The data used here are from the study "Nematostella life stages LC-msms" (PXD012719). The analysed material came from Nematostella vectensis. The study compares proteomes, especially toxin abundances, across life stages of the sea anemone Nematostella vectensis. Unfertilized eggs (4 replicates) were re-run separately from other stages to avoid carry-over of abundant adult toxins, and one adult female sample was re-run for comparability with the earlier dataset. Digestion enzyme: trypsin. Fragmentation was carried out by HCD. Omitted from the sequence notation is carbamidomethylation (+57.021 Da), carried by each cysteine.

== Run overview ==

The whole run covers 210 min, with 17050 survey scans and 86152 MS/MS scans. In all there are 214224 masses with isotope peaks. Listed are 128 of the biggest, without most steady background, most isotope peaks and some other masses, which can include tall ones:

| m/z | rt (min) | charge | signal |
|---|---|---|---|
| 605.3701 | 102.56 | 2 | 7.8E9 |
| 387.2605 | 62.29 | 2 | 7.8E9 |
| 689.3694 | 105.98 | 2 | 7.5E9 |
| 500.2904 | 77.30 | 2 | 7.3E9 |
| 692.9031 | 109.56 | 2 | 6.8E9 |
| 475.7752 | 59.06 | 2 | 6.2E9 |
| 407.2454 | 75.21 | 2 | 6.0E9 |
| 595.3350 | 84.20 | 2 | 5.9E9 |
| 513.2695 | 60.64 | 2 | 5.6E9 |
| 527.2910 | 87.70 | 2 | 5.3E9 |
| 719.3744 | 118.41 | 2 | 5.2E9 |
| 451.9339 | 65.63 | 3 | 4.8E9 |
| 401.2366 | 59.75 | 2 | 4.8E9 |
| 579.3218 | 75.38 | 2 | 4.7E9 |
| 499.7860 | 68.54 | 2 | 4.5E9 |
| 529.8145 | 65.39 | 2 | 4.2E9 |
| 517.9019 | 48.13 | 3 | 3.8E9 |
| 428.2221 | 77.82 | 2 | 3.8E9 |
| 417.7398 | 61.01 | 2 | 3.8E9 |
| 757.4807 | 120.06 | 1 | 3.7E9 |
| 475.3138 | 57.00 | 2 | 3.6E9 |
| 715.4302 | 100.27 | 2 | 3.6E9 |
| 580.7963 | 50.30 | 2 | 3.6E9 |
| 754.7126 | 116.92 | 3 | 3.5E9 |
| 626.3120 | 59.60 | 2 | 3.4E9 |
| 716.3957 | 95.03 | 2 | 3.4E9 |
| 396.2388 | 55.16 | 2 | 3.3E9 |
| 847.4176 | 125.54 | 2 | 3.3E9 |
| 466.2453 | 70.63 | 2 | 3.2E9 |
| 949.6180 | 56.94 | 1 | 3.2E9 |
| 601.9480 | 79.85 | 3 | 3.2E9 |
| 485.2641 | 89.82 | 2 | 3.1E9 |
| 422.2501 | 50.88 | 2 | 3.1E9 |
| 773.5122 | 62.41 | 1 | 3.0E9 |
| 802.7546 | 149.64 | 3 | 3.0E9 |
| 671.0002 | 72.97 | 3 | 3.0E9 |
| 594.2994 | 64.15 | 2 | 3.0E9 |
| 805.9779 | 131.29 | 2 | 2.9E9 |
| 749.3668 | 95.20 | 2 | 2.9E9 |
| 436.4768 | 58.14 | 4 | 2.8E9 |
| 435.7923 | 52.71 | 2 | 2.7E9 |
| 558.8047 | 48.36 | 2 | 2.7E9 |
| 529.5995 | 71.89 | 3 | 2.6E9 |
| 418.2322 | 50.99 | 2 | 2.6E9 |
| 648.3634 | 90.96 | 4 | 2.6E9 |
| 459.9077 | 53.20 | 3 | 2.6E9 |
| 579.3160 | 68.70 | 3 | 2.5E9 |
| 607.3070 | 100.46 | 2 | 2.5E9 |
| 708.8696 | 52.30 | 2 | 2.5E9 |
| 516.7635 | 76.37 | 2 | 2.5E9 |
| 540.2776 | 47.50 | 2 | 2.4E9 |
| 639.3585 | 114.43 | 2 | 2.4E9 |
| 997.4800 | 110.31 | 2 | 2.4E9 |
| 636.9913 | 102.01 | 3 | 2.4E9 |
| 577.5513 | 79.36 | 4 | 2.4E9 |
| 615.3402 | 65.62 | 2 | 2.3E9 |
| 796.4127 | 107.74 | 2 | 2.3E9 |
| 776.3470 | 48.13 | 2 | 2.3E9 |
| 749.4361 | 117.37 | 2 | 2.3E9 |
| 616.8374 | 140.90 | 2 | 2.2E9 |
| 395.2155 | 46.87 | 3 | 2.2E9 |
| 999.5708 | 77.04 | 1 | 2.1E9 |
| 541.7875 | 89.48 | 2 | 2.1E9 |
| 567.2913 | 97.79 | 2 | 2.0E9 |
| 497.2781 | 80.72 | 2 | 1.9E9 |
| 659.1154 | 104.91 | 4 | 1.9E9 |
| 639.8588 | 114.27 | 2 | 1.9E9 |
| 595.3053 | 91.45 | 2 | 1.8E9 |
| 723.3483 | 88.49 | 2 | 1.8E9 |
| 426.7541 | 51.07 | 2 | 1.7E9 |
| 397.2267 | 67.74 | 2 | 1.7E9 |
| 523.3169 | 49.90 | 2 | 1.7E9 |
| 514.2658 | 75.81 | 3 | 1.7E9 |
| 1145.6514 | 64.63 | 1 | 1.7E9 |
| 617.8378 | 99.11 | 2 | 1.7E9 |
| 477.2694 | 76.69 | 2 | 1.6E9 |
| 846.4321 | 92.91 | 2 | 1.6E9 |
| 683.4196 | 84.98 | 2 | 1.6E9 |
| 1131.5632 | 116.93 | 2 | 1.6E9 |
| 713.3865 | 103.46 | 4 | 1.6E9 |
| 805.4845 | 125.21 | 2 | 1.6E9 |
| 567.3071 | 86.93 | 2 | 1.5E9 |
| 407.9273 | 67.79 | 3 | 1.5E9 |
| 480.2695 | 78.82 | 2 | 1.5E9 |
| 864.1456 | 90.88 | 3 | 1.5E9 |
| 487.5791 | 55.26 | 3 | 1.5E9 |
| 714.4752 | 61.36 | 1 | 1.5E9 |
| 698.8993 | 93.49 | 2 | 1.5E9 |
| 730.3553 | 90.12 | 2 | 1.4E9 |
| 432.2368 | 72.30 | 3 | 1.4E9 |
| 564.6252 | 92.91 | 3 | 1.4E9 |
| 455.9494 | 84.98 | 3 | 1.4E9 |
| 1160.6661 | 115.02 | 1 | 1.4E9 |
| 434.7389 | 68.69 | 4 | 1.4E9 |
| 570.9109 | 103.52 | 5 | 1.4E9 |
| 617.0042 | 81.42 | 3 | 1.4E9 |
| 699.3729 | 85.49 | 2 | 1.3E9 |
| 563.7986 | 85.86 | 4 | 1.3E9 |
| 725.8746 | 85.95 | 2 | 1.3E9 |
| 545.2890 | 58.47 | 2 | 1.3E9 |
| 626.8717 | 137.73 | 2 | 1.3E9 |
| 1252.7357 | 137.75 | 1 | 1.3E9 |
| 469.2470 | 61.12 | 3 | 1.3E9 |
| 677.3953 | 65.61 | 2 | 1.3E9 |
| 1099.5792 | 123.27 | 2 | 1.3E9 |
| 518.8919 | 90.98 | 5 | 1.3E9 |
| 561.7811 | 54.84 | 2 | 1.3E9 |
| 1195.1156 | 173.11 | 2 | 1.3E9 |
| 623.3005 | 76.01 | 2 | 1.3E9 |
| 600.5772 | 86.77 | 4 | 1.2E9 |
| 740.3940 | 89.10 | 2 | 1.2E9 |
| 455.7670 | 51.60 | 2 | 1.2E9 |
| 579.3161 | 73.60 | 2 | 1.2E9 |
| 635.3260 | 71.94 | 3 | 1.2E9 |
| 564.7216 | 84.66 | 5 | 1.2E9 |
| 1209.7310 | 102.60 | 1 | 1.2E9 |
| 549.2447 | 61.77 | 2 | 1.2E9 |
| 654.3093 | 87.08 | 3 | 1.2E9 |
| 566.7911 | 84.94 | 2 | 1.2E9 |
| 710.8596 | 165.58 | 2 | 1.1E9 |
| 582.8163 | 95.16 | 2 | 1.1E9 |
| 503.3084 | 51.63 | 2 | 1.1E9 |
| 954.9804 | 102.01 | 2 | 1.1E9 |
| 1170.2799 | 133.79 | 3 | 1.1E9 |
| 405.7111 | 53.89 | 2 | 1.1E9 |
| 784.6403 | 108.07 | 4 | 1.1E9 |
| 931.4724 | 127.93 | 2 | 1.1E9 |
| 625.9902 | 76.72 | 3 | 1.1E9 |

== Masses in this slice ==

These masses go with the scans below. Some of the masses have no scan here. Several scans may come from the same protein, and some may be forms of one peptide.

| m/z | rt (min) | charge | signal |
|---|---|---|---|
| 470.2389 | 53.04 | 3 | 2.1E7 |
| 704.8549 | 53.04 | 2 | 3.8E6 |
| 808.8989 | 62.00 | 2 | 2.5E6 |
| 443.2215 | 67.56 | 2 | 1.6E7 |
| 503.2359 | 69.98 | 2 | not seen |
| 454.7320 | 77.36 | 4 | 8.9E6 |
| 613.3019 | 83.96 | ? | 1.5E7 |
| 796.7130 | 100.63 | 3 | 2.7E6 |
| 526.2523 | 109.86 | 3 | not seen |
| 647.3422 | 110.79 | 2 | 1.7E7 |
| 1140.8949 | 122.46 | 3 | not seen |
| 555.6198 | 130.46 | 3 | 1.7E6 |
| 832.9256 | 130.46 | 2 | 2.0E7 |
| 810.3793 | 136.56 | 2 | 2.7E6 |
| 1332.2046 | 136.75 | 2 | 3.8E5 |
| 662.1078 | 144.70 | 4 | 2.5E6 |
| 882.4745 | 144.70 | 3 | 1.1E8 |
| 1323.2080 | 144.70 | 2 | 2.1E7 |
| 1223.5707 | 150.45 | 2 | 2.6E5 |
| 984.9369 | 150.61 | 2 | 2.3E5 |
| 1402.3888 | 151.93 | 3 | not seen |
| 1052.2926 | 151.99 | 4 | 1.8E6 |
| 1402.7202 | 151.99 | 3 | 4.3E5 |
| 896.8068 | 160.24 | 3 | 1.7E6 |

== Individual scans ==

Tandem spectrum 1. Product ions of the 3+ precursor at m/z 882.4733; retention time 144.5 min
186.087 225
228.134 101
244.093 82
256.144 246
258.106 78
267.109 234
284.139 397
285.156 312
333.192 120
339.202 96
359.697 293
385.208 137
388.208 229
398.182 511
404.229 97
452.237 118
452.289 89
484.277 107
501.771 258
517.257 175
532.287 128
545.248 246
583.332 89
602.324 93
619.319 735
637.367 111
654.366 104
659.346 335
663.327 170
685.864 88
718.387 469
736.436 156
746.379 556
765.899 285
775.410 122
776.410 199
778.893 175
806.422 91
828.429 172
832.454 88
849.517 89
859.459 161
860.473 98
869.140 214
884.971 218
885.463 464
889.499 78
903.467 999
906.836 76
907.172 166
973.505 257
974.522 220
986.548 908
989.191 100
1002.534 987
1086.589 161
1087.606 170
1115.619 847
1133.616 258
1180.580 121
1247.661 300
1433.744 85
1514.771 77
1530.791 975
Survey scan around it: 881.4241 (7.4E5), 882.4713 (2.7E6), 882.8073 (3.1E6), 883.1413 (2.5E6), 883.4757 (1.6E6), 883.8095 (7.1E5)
Identified fragments: 333.192 = y2 +WK | 404.229 = y3 +A | 532.287 = y4 +Q | 663.327 = y5 +M | 776.410 = y6 +L | 889.499 = y7 +L | 986.548 = y8 +P | 1133.616 = y9 +F | 1247.661 = y10 +N | 1433.744 = y11 +W | 1530.791 = y12 +P | 765.899 = y12++ | 267.109 = b2 +HE | 619.319 = b6 | 718.387 = b7 +V | 359.697 = b7++ | 775.410 = b8 +G | 388.208 = b8++ | 903.467 = b9 +Q | 452.237 = b9++ | 1002.534 = b10 +V | 501.771 = b10++ | 1115.619 = b11 +I | 885.463 = b9-H2O | 186.087 = int(GQ) | 228.134 = int(QV) | 256.144 = int(PW-CO) | 284.139 = int(PW) | 285.156 = int(VGQ) | 398.182 = int(PWN) | 452.289 = int(PVGVV) | 545.248 = int(PWNF) | 654.366 = int(PLLMQA)
Matches:
1. HEPVGVVGQVIPWNFPLLMQAWK, probability 0.99

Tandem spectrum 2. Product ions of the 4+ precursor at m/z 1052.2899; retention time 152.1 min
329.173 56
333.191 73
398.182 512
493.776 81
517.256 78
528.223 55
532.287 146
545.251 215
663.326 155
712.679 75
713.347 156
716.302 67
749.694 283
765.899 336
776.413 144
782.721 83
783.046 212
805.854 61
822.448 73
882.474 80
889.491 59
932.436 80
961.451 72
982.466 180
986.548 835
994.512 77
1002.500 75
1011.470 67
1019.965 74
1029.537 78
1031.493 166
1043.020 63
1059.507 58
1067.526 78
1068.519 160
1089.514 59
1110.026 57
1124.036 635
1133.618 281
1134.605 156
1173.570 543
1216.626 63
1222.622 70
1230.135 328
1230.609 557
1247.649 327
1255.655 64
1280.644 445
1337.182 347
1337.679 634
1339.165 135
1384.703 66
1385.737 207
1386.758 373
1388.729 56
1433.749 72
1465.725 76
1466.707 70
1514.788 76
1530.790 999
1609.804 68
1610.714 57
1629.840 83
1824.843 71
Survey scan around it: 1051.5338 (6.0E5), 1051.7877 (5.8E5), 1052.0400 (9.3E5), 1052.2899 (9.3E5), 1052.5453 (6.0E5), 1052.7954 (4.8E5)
Identified fragments: 333.191 = y2 +WK | 532.287 = y4 +QA | 663.326 = y5 +M | 776.413 = y6 +L | 889.491 = y7 +L | 986.548 = y8 +P | 493.776 = y8++ | 1133.618 = y9 +F | 1247.649 = y10 +N | 1433.749 = y11 +W | 1530.790 = y12 +P | 765.899 = y12++ | 822.448 = y13++ +I | 882.474 = y23+++ | 1824.843 = b15 | 961.451 = b16++ +P | 1280.644 = b23++ | 1337.182 = b24++ +I | 398.182 = int(PWN) | 545.251 = int(PWNF) | 1337.679 = b24++ 13C
Matches:
1. TIPLDGSFFCYTRHEPVGVVGQVIPWNFPLLMQAWK at M+3, probability 0.90

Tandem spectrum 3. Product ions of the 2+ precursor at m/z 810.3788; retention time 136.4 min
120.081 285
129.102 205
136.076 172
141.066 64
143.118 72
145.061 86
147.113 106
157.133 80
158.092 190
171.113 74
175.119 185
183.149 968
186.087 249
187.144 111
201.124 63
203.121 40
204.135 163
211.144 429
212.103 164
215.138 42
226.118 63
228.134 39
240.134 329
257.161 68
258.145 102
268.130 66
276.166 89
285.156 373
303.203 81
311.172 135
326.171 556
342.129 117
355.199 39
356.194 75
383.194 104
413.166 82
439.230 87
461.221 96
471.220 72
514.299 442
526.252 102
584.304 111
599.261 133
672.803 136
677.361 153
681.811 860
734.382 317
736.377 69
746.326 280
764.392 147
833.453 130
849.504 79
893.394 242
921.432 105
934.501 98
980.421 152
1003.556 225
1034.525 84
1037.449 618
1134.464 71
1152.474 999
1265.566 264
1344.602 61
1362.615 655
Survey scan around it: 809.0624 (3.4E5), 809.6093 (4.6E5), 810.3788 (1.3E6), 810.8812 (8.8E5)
Identified fragments: 175.119 = y1 +R | 276.166 = y2 +T | 439.230 = y3 +Y | 599.261 = y4 +C | 746.326 = y5 +F | 893.394 = y6 +F | 980.421 = y7 +S | 1037.449 = y8 +G | 1152.474 = y9 +D | 1265.566 = y10 +L | 1362.615 = y11 +P | 681.811 = y11++ | 145.061 = b1 +[+43.0058]-T | 258.145 = b2 +I | 355.199 = b3 +P | 1344.602 = b11 | 158.092 = y1-NH3 | 1134.464 = y9-H2O | 672.803 = y11-H2O++ | 240.134 = b2-H2O | 183.149 = int(IP-CO) | 211.144 = int(IP) | 326.171 = int(PLD) | 383.194 = int(PLDG) | 120.081 = imm(F) | 136.076 = imm(Y)
Matches:
1. [+43.0058]-TIPLDGSFFCYTR, probability 0.85

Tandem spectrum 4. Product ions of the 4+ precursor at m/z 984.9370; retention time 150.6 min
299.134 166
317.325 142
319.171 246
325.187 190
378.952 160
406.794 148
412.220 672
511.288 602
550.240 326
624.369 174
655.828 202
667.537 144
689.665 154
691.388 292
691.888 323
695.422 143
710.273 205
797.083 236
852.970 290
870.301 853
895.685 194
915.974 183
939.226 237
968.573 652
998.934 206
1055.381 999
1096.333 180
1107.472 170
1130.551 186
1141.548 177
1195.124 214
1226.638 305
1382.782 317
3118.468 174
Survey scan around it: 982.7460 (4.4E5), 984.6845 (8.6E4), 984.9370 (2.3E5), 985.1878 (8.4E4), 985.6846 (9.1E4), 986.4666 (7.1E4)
Identified fragments: 319.171 = y3 +GSR | 550.240 = y5 +CA | 710.273 = y6 +C | 870.301 = y7 +C | 1055.381 = y9 +GQ | 299.134 = b3 +SPN | 412.220 = b4 +I | 511.288 = b5 +V | 624.369 = b6 +L | 325.187 = int(PNI)
Matches:
1. SPNIVLADSDVDFAVDMSHFALFFNQGQCCCAGSR at M+1, probability 0.85

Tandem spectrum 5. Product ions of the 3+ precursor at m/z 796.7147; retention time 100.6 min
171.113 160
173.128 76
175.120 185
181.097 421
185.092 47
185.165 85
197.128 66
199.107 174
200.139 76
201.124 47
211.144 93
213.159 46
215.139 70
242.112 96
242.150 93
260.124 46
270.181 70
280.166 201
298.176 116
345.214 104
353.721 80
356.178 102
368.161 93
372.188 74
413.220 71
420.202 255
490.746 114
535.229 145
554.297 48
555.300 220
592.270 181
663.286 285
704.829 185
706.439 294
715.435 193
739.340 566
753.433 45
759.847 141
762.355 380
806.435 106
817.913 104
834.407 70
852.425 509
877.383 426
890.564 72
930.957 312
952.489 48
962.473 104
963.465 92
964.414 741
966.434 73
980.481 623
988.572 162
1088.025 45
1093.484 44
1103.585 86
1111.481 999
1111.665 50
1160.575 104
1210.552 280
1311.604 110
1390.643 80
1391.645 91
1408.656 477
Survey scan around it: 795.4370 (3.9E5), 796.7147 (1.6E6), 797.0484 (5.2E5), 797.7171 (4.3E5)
Identified fragments: 175.120 = y1 +R | 420.202 = y3 +NM | 535.229 = y4 +D | 663.286 = y5 +Q | 762.355 = y6 +V | 877.383 = y7 +D | 964.414 = y8 +S | 1111.481 = y9 +F | 1210.552 = y10 +V | 1311.604 = y11 +T | 1408.656 = y12 +P | 704.829 = y12++ | 372.188 = b4 | 592.270 = b6 +GY | 739.340 = b7 +F | 852.425 = b8 +I | 980.481 = b9 +Q | 490.746 = b9++ | 1390.643 = y12-H2O | 759.847 = y13-H2O++ | 834.407 = b8-H2O | 962.473 = b9-H2O | 963.465 = b9-NH3 | 1160.575 = b11-H2O | 952.489 = a9 | 171.113 = int(PT-CO) | 173.128 = int(TV-CO) | 181.097 = int(PT-H2O) | 199.107 = int(PT) | 201.124 = int(TV) | 242.150 = int(IQ) | 280.166 = int(PTV-H2O) | 298.176 = int(PTV) | 368.161 = int(GYF) | 1391.645 = y12-H2O 13C
Matches:
1. AGDKGYFIQPTVFSDVQDNMR, probability 0.99

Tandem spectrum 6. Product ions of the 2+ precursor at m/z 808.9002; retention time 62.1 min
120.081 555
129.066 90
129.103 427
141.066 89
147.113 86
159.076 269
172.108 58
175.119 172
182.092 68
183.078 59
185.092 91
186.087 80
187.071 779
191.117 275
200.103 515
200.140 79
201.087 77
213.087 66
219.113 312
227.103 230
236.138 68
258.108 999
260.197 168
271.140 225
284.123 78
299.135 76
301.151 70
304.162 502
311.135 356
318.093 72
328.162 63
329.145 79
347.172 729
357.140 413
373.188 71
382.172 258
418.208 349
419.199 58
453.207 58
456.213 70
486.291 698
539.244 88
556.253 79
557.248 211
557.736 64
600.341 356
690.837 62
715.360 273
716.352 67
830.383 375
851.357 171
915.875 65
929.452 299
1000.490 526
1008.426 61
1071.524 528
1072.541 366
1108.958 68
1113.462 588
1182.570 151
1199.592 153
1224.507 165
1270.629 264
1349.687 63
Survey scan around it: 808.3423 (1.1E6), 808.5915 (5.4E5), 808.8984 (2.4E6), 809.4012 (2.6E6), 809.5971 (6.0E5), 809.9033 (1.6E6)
Identified fragments: 147.113 = y1 +K | 260.197 = y2 +I | 486.291 = y4 +PE | 600.341 = y5 +N | 715.360 = y6 +D | 830.383 = y7 +D | 929.452 = y8 +V | 1000.490 = y9 +A | 1071.524 = y10 +A | 1199.592 = y11 +Q | 1270.629 = y12 +A | 219.113 = b2 +FA | 347.172 = b3 +Q | 418.208 = b4 +A | 129.103 = y1-H2O | 1182.570 = y11-NH3 | 690.837 = y13-H2O++ | 191.117 = a2 | 172.108 = int(AQ-CO) | 200.103 = int(AQ) | 227.103 = int(PE) | 271.140 = int(AQA) | 328.162 = int(QAQ) | 120.081 = imm(F)
Matches:
1. FAQAQAAVDDNPEIK, probability 0.99

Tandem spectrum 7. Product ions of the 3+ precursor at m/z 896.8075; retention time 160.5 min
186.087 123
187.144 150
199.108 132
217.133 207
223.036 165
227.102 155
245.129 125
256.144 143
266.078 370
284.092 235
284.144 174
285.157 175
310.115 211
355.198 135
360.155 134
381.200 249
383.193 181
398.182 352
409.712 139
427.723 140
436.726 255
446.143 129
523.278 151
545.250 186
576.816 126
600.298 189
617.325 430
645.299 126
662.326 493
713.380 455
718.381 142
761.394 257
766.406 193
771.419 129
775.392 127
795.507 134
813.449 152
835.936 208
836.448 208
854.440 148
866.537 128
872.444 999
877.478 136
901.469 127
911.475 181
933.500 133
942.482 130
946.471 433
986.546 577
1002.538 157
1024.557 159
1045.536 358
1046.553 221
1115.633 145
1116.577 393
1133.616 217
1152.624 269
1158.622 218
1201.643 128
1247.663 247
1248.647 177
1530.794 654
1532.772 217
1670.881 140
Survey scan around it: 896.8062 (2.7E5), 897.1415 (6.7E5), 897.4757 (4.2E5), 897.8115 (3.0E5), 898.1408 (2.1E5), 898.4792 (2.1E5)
Identified fragments: 986.546 = y8 | 1133.616 = y9 +F | 1247.663 = y10 +N | 1530.794 = y12 +PW | 310.115 = b2 +[+43.0058]-HE | 662.326 = b6 | 761.394 = b7 +V | 381.200 = b7++ | 409.712 = b8++ +G | 946.471 = b9 +Q | 1045.536 = b10 +V | 523.278 = b10++ | 1158.622 = b11 +I | 1116.577 = y9-NH3 | 545.250 = b5-H2O | 285.157 = int(VGQ) | 383.193 = int(EPVG) | 398.182 = int(PWN)
Matches:
1. [+43.0058]-HEPVGVVGQVIPWNFPLLMQAWK, probability 0.35

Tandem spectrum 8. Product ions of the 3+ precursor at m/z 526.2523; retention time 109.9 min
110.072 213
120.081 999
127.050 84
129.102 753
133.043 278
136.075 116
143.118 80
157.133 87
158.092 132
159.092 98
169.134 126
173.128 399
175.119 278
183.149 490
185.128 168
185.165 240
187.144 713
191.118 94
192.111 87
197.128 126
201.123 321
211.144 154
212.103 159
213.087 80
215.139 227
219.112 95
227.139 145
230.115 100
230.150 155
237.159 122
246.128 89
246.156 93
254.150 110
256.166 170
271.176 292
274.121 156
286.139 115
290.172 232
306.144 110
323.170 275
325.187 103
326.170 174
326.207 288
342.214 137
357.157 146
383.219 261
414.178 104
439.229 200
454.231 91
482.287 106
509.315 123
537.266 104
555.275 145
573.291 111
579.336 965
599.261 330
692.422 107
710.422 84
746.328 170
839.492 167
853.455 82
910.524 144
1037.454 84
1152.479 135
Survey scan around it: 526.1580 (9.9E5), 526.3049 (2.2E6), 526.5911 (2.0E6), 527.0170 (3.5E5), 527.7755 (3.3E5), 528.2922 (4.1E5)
Against scan 3, the neutral mass is about 43.01 Da lighter. The peaks in common include scan 3's y1, y3, y4, y5, y8 and y9. Shifted by that mass: that scan's b2 to 215.139.
Identified fragments: 175.119 = y1 +R | 439.229 = y3 +YT | 599.261 = y4 +C | 746.328 = y5 +F | 1037.454 = y8 +GSF | 1152.479 = y9 +D | 215.139 = b2 +TI | 158.092 = y1-NH3 | 197.128 = b2-H2O | 187.144 = a2 | 286.139 = int(LDG) | 326.170 = int(PLD) | 120.081 = imm(F) | 133.043 = imm(C(cam)) | 136.075 = imm(Y)
Matches:
1. TIPLDGSFFCYTR, probability 0.99

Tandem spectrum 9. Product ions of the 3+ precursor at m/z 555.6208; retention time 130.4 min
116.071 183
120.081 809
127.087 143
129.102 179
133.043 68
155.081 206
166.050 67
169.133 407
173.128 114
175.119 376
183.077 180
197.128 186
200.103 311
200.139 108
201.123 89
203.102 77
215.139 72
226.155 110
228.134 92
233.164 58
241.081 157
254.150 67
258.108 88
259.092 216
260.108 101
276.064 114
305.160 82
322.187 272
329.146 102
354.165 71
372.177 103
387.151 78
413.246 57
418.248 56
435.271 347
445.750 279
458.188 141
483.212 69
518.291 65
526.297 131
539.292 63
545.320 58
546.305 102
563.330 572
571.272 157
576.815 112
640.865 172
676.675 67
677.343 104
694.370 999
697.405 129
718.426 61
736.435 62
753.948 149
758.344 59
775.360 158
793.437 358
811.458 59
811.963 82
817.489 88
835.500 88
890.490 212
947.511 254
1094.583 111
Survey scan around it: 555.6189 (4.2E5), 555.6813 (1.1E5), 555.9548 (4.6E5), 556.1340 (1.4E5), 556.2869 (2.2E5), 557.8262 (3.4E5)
Identified fragments: 175.119 = y1 +R | 322.187 = y2 +F | 435.271 = y3 +I | 563.330 = y4 +Q | 694.370 = y5 +M | 793.437 = y6 +V | 890.490 = y7 +P | 445.750 = y7++ | 947.511 = y8 +G | 1094.583 = y9 +F | 200.103 = b2 +AQ | 329.146 = b3 +E | 458.188 = b4 +E | 571.272 = b5 +I | 775.360 = b7 +FG | 305.160 = y2-NH3 | 418.248 = y3-NH3 | 545.320 = y4-H2O | 546.305 = y4-NH3 | 677.343 = y5-NH3 | 183.077 = b2-NH3 | 127.087 = int(GP-CO) | 155.081 = int(GP) | 169.133 = int(PV-CO) | 197.128 = int(PV) | 241.081 = int(EE-H2O) | 254.150 = int(GPV) | 258.108 = int(QE) | 259.092 = int(EE) | 260.108 = int(MQ) | 354.165 = int(EEI-H2O) | 372.177 = int(EEI) | 387.151 = int(QEE) | 120.081 = imm(F)
Matches:
1. AQEEIFGPVMQIFR, probability 0.99

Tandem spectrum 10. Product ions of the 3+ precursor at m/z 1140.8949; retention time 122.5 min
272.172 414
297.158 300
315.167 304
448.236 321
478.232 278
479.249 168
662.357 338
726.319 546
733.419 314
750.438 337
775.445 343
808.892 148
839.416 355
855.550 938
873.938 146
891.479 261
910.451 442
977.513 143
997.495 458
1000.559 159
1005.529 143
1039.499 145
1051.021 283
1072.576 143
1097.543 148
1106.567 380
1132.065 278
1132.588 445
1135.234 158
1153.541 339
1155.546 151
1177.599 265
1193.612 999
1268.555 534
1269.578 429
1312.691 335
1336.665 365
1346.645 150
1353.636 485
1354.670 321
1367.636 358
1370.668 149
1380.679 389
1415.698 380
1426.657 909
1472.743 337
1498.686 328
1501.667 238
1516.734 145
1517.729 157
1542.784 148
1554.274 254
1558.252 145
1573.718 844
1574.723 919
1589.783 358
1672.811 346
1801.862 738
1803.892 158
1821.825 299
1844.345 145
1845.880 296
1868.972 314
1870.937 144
Identified fragments: 750.438 = y6 | 1312.691 = y11 | 1801.862 = y15 | 1051.021 = y18++ +NGK | 1336.665 = y23++ | 1415.698 = y25++ +AS | 315.167 = b3 +DKA | 478.232 = b4 +Y | 662.357 = b6 +LA | 997.495 = b18++ | 733.419 = y6-NH3 | 297.158 = b3-H2O | 1135.234 = precursor-NH3+++
Matches:
1. DKAYLASLETLDNGKPYNDSFNVDLEFTIK, probability 0.90

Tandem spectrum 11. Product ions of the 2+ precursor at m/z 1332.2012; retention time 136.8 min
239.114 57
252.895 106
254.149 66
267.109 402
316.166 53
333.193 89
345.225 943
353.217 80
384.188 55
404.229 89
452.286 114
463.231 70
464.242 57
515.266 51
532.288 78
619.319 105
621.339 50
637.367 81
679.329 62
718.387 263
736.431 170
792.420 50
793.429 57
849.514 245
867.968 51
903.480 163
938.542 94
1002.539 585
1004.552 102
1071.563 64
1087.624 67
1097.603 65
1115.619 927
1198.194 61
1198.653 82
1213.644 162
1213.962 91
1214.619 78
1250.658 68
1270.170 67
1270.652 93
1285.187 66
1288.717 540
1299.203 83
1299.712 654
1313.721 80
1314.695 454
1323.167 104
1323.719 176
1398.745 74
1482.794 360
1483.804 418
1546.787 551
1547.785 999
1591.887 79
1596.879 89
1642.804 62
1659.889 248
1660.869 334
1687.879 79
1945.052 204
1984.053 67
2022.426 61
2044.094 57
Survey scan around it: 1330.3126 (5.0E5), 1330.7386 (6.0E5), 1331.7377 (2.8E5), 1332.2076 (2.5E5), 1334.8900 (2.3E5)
Identified fragments: 333.193 = y2 +WK | 404.229 = y3 +A | 532.288 = y4 +Q | 679.329 = y5 +M[+15.9949] | 1546.787 = y12 | 267.109 = b2 +HE | 463.231 = b4 +PV | 619.319 = b6 +GV | 718.387 = b7 +V | 903.480 = b9 +GQ | 1002.539 = b10 +V | 1115.619 = b11 +I | 1398.745 = b13 +PW | 316.166 = y2-NH3 | 515.266 = y4-NH3 | 938.542 = y8-CH4SO | 1482.794 = y12-CH4SO | 1097.603 = b11-H2O | 239.114 = a2 | 1087.624 = a11 | 1299.203 = precursor-CH4SO++ | 254.149 = int(PVG) | 353.217 = int(PVGV) | 452.286 = int(PVGVV) | 1299.712 = precursor-CH4SO++ 13C | 1483.804 = y12-CH4SO 13C | 1547.785 = y12 13C
Matches:
1. HEPVGVVGQVIPWNFPLLM[+15.9949]QAWK at M+2, probability 0.60
2. HEPVGVVGQVIPWN[+0.9840]FPLLM[+15.9949]QAWK at M+1, probability 0.35
Deamidation and a 13C precursor both add about 1 Da.

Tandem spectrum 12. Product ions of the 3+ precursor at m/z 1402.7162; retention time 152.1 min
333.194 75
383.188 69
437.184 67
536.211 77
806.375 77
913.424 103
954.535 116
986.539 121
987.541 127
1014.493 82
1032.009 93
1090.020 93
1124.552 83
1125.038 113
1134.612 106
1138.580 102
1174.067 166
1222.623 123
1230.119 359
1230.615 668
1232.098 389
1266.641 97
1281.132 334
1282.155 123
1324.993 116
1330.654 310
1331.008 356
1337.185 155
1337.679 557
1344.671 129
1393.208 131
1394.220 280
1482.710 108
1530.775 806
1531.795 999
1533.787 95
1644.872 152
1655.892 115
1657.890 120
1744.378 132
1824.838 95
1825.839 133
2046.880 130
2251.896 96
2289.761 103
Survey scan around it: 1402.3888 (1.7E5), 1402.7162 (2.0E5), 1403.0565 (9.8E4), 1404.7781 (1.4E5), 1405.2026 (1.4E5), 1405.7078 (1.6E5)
Identified fragments: 333.194 = y2 +WK | 987.541 = y8 | 1134.612 = y9 +F | 1531.795 = y12 +PWN | 1644.872 = y13 +I | 1824.838 = b15 | 1138.580 = b20++ | 1337.185 = b24++ | 1337.679 = b24++ 13C | 1825.839 = b15 13C
Matches:
1. TIPLDGSFFCYTRHEPVGVVGQVIPWNFPLLMQ[+0.9840]AWK at M+2, probability 0.40
2. TIPLDGSFFCYTRHEPVGVVGQVIPWN[+0.9840]FPLLMQAWK at M+2, probability 0.10
3. TIPLDGSFFCYTRHEPVGVVGQ[+0.9840]VIPWNFPLLMQAWK at M+2, probability 0.05

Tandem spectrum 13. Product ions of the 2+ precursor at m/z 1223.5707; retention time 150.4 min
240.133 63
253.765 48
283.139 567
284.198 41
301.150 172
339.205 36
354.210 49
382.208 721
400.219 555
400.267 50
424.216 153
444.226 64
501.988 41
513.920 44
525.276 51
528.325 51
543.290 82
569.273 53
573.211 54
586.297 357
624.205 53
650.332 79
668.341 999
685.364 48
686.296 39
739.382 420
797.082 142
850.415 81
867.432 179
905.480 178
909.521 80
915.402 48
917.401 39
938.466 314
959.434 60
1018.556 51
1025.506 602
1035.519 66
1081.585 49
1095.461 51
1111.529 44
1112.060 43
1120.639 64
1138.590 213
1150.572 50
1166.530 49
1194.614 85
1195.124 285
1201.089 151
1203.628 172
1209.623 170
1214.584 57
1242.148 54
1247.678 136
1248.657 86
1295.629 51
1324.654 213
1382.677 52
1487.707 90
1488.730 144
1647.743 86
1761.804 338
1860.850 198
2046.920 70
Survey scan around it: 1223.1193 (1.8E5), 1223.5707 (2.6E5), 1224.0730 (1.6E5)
Identified fragments: 424.216 = y4 | 668.341 = y6 +PF | 739.382 = y7 +A | 867.432 = y8 +Q | 938.466 = y9 +A | 1025.506 = y10 +S | 1138.590 = y11 +L | 1209.623 = y12 +A | 1324.654 = y13 +D | 1487.707 = y14 +Y | 1647.743 = y15 +C | 1761.804 = y16 +N | 1860.850 = y17 +V | 2046.920 = y18 +W | 301.150 = b3 +[+43.0058]-VGT | 400.219 = b4 +V | 586.297 = b5 +W | 685.364 = b6 +V | 959.434 = b8 +NC | 850.415 = y8-NH3 | 283.139 = b3-H2O | 382.208 = b4-H2O | 1214.584 = precursor-H2O++ | 444.226 = int(GTVW)
Matches:
1. [+43.0058]-VGTVWVNCYDALSAQAPFGGYK, probability 0.90

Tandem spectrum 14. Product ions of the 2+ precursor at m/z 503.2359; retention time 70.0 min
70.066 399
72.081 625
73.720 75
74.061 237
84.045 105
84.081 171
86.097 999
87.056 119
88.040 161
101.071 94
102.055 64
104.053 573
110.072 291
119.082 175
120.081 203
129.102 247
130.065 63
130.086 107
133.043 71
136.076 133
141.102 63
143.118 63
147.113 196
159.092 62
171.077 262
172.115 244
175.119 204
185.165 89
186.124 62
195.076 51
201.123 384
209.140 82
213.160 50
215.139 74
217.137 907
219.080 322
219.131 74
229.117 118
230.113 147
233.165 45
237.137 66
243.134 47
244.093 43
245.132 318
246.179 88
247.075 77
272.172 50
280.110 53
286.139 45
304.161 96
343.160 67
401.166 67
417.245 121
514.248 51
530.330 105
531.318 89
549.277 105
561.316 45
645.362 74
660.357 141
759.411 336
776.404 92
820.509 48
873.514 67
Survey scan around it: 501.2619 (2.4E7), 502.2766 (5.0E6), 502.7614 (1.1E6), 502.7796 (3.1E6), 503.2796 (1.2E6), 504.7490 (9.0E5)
Identified fragments: 175.119 = y1 +R | 304.161 = y2 +E | 417.245 = y3 +I | 530.330 = y4 +I | 645.362 = y5 +D | 247.075 = b2 +DM | 88.040 = a1 | 219.080 = a2 | 343.160 = int(NDI) | 84.045 = imm(E-H2O) | 86.097 = imm(L/I) | 87.056 = imm(N) | 102.055 = imm(E) | 104.053 = imm(M)
Matches:
1. DMNDIIER, probability 0.99

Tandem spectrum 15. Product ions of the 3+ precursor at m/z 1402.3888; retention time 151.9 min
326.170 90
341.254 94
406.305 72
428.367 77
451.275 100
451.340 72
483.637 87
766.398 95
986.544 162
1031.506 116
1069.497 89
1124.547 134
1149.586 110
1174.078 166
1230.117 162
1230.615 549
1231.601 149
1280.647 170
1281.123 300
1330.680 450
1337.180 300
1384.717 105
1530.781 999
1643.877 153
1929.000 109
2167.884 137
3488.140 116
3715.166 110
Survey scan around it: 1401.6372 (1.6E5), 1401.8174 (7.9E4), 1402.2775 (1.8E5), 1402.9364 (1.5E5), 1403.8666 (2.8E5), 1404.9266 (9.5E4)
Identified fragments: 986.544 = y8 | 1530.781 = y12 | 1643.877 = y13 +I | 1280.647 = b23++ | 1337.180 = b24++ +I | 1230.615 = y10-NH3 | 326.170 = int(PLD)
Matches:
1. TIPLDGSFFCYTRHEPVGVVGQVIPWNFPLLMQAWK at M+2, probability 0.60

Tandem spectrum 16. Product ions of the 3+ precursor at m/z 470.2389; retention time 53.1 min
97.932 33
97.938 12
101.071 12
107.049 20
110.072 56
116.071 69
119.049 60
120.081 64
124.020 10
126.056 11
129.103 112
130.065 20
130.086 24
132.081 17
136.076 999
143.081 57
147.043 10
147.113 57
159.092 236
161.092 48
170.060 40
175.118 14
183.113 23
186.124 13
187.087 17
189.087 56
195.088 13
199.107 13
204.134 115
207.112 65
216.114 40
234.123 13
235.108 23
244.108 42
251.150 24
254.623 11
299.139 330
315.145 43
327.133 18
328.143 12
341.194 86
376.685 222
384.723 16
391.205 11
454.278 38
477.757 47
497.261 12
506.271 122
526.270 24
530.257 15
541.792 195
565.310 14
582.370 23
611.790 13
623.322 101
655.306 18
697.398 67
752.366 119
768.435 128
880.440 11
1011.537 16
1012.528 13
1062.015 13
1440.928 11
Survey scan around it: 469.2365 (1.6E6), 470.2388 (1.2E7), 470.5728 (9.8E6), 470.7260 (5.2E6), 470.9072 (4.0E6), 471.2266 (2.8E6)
Identified fragments: 147.113 = y1 +K | 204.134 = y2 +G | 341.194 = y3 +H | 454.278 = y4 +I | 582.370 = y5 +K | 697.398 = y6 +D | 768.435 = y7 +A | 384.723 = y7++ | 477.757 = y8++ +W | 1011.537 = y9 +G | 506.271 = y9++ | 541.792 = y10++ +A | 623.322 = y11++ +Y | 327.133 = b2 +YY | 129.103 = y1-H2O | 130.086 = y1-NH3 | 186.124 = y2-H2O | 497.261 = y9-H2O++ | 299.139 = a2 | 195.088 = int(HG) | 207.112 = int(YA-CO) | 216.114 = int(GW-CO) | 235.108 = int(YA) | 244.108 = int(GW) | 251.150 = int(IH) | 315.145 = int(AGW) | 110.072 = imm(H) | 136.076 = imm(Y) | 159.092 = imm(W)
Matches:
1. YYAGWADKIHGK, probability 0.99

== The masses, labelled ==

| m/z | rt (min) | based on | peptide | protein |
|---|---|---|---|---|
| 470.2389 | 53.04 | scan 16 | YYAGWADKIHGK | Aldehyde dehydrogenase domain-containing protein (A7RLS5) |
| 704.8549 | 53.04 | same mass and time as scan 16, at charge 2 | YYAGWADKIHGK | Aldehyde dehydrogenase domain-containing protein (A7RLS5) |
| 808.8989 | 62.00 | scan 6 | FAQAQAAVDDNPEIK | Aldehyde dehydrogenase domain-containing protein (A7RLS5) |
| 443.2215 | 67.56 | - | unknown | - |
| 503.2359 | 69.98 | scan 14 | DMNDIIER | Aldehyde dehydrogenase domain-containing protein (A7RLS5) |
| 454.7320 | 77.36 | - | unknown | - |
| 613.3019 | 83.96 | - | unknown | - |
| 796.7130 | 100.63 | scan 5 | AGDKGYFIQPTVFSDVQDNMR | Aldehyde dehydrogenase domain-containing protein (A7RLS5) |
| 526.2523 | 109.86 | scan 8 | TIPLDGSFFCYTR | Aldehyde dehydrogenase domain-containing protein (A7RLS5) |
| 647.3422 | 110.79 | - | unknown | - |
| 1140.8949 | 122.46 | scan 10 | DKAYLASLETLDNGKPYNDSFNVDLEFTIK | Aldehyde dehydrogenase domain-containing protein (A7RLS5) |
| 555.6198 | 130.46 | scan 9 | AQEEIFGPVMQIFR | Aldehyde dehydrogenase domain-containing protein (A7RLS5) |
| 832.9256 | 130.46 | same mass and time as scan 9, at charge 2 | AQEEIFGPVMQIFR | Aldehyde dehydrogenase domain-containing protein (A7RLS5) |
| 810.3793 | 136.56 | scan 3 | [+43.0058]-TIPLDGSFFCYTR | Aldehyde dehydrogenase domain-containing protein (A7RLS5) |
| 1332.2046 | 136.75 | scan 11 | HEPVGVVGQVIPWNFPLLM[+15.9949]QAWK at M+2 (uncertain) | Aldehyde dehydrogenase domain-containing protein (A7RLS5) |
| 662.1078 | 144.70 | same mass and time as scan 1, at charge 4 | HEPVGVVGQVIPWNFPLLMQAWK | Aldehyde dehydrogenase domain-containing protein (A7RLS5) |
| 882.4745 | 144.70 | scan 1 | HEPVGVVGQVIPWNFPLLMQAWK | Aldehyde dehydrogenase domain-containing protein (A7RLS5) |
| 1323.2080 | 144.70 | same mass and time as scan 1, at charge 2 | HEPVGVVGQVIPWNFPLLMQAWK | Aldehyde dehydrogenase domain-containing protein (A7RLS5) |
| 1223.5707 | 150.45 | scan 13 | [+43.0058]-VGTVWVNCYDALSAQAPFGGYK | Aldehyde dehydrogenase domain-containing protein (A7RLS5) |
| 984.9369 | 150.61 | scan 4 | SPNIVLADSDVDFAVDMSHFALFFNQGQCCCAGSR at M+1 | Aldehyde dehydrogenase domain-containing protein (A7RLS5) |
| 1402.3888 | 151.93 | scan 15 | TIPLDGSFFCYTRHEPVGVVGQVIPWNFPLLMQAWK at M+2 (uncertain) | Aldehyde dehydrogenase domain-containing protein (A7RLS5), if the peptide is right |
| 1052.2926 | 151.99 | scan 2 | TIPLDGSFFCYTRHEPVGVVGQVIPWNFPLLMQAWK at M+3 | Aldehyde dehydrogenase domain-containing protein (A7RLS5) |
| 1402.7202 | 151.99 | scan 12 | TIPLDGSFFCYTRHEPVGVVGQVIPWNFPLLMQ[+0.9840]AWK at M+2 (only a guess) | Aldehyde dehydrogenase domain-containing protein (A7RLS5), if the peptide is right |
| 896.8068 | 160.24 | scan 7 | [+43.0058]-HEPVGVVGQVIPWNFPLLMQAWK (only a guess) | Aldehyde dehydrogenase domain-containing protein (A7RLS5), if the peptide is right |

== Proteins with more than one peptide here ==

- Scans 1, 2, 3, 4, 5, 6, 8, 9, 10, 11, 13, 14 and 16: 11 peptides of Aldehyde dehydrogenase domain-containing protein (NEMVEDRAFT_v1g179476, A7RLS5). These scans cover residues 27-41, 121-150, 154-201, 296-330, 397-417, 419-432, 435-442 and 471-492 of its 523 residues. Scans 7, 12 and 15 may belong here too.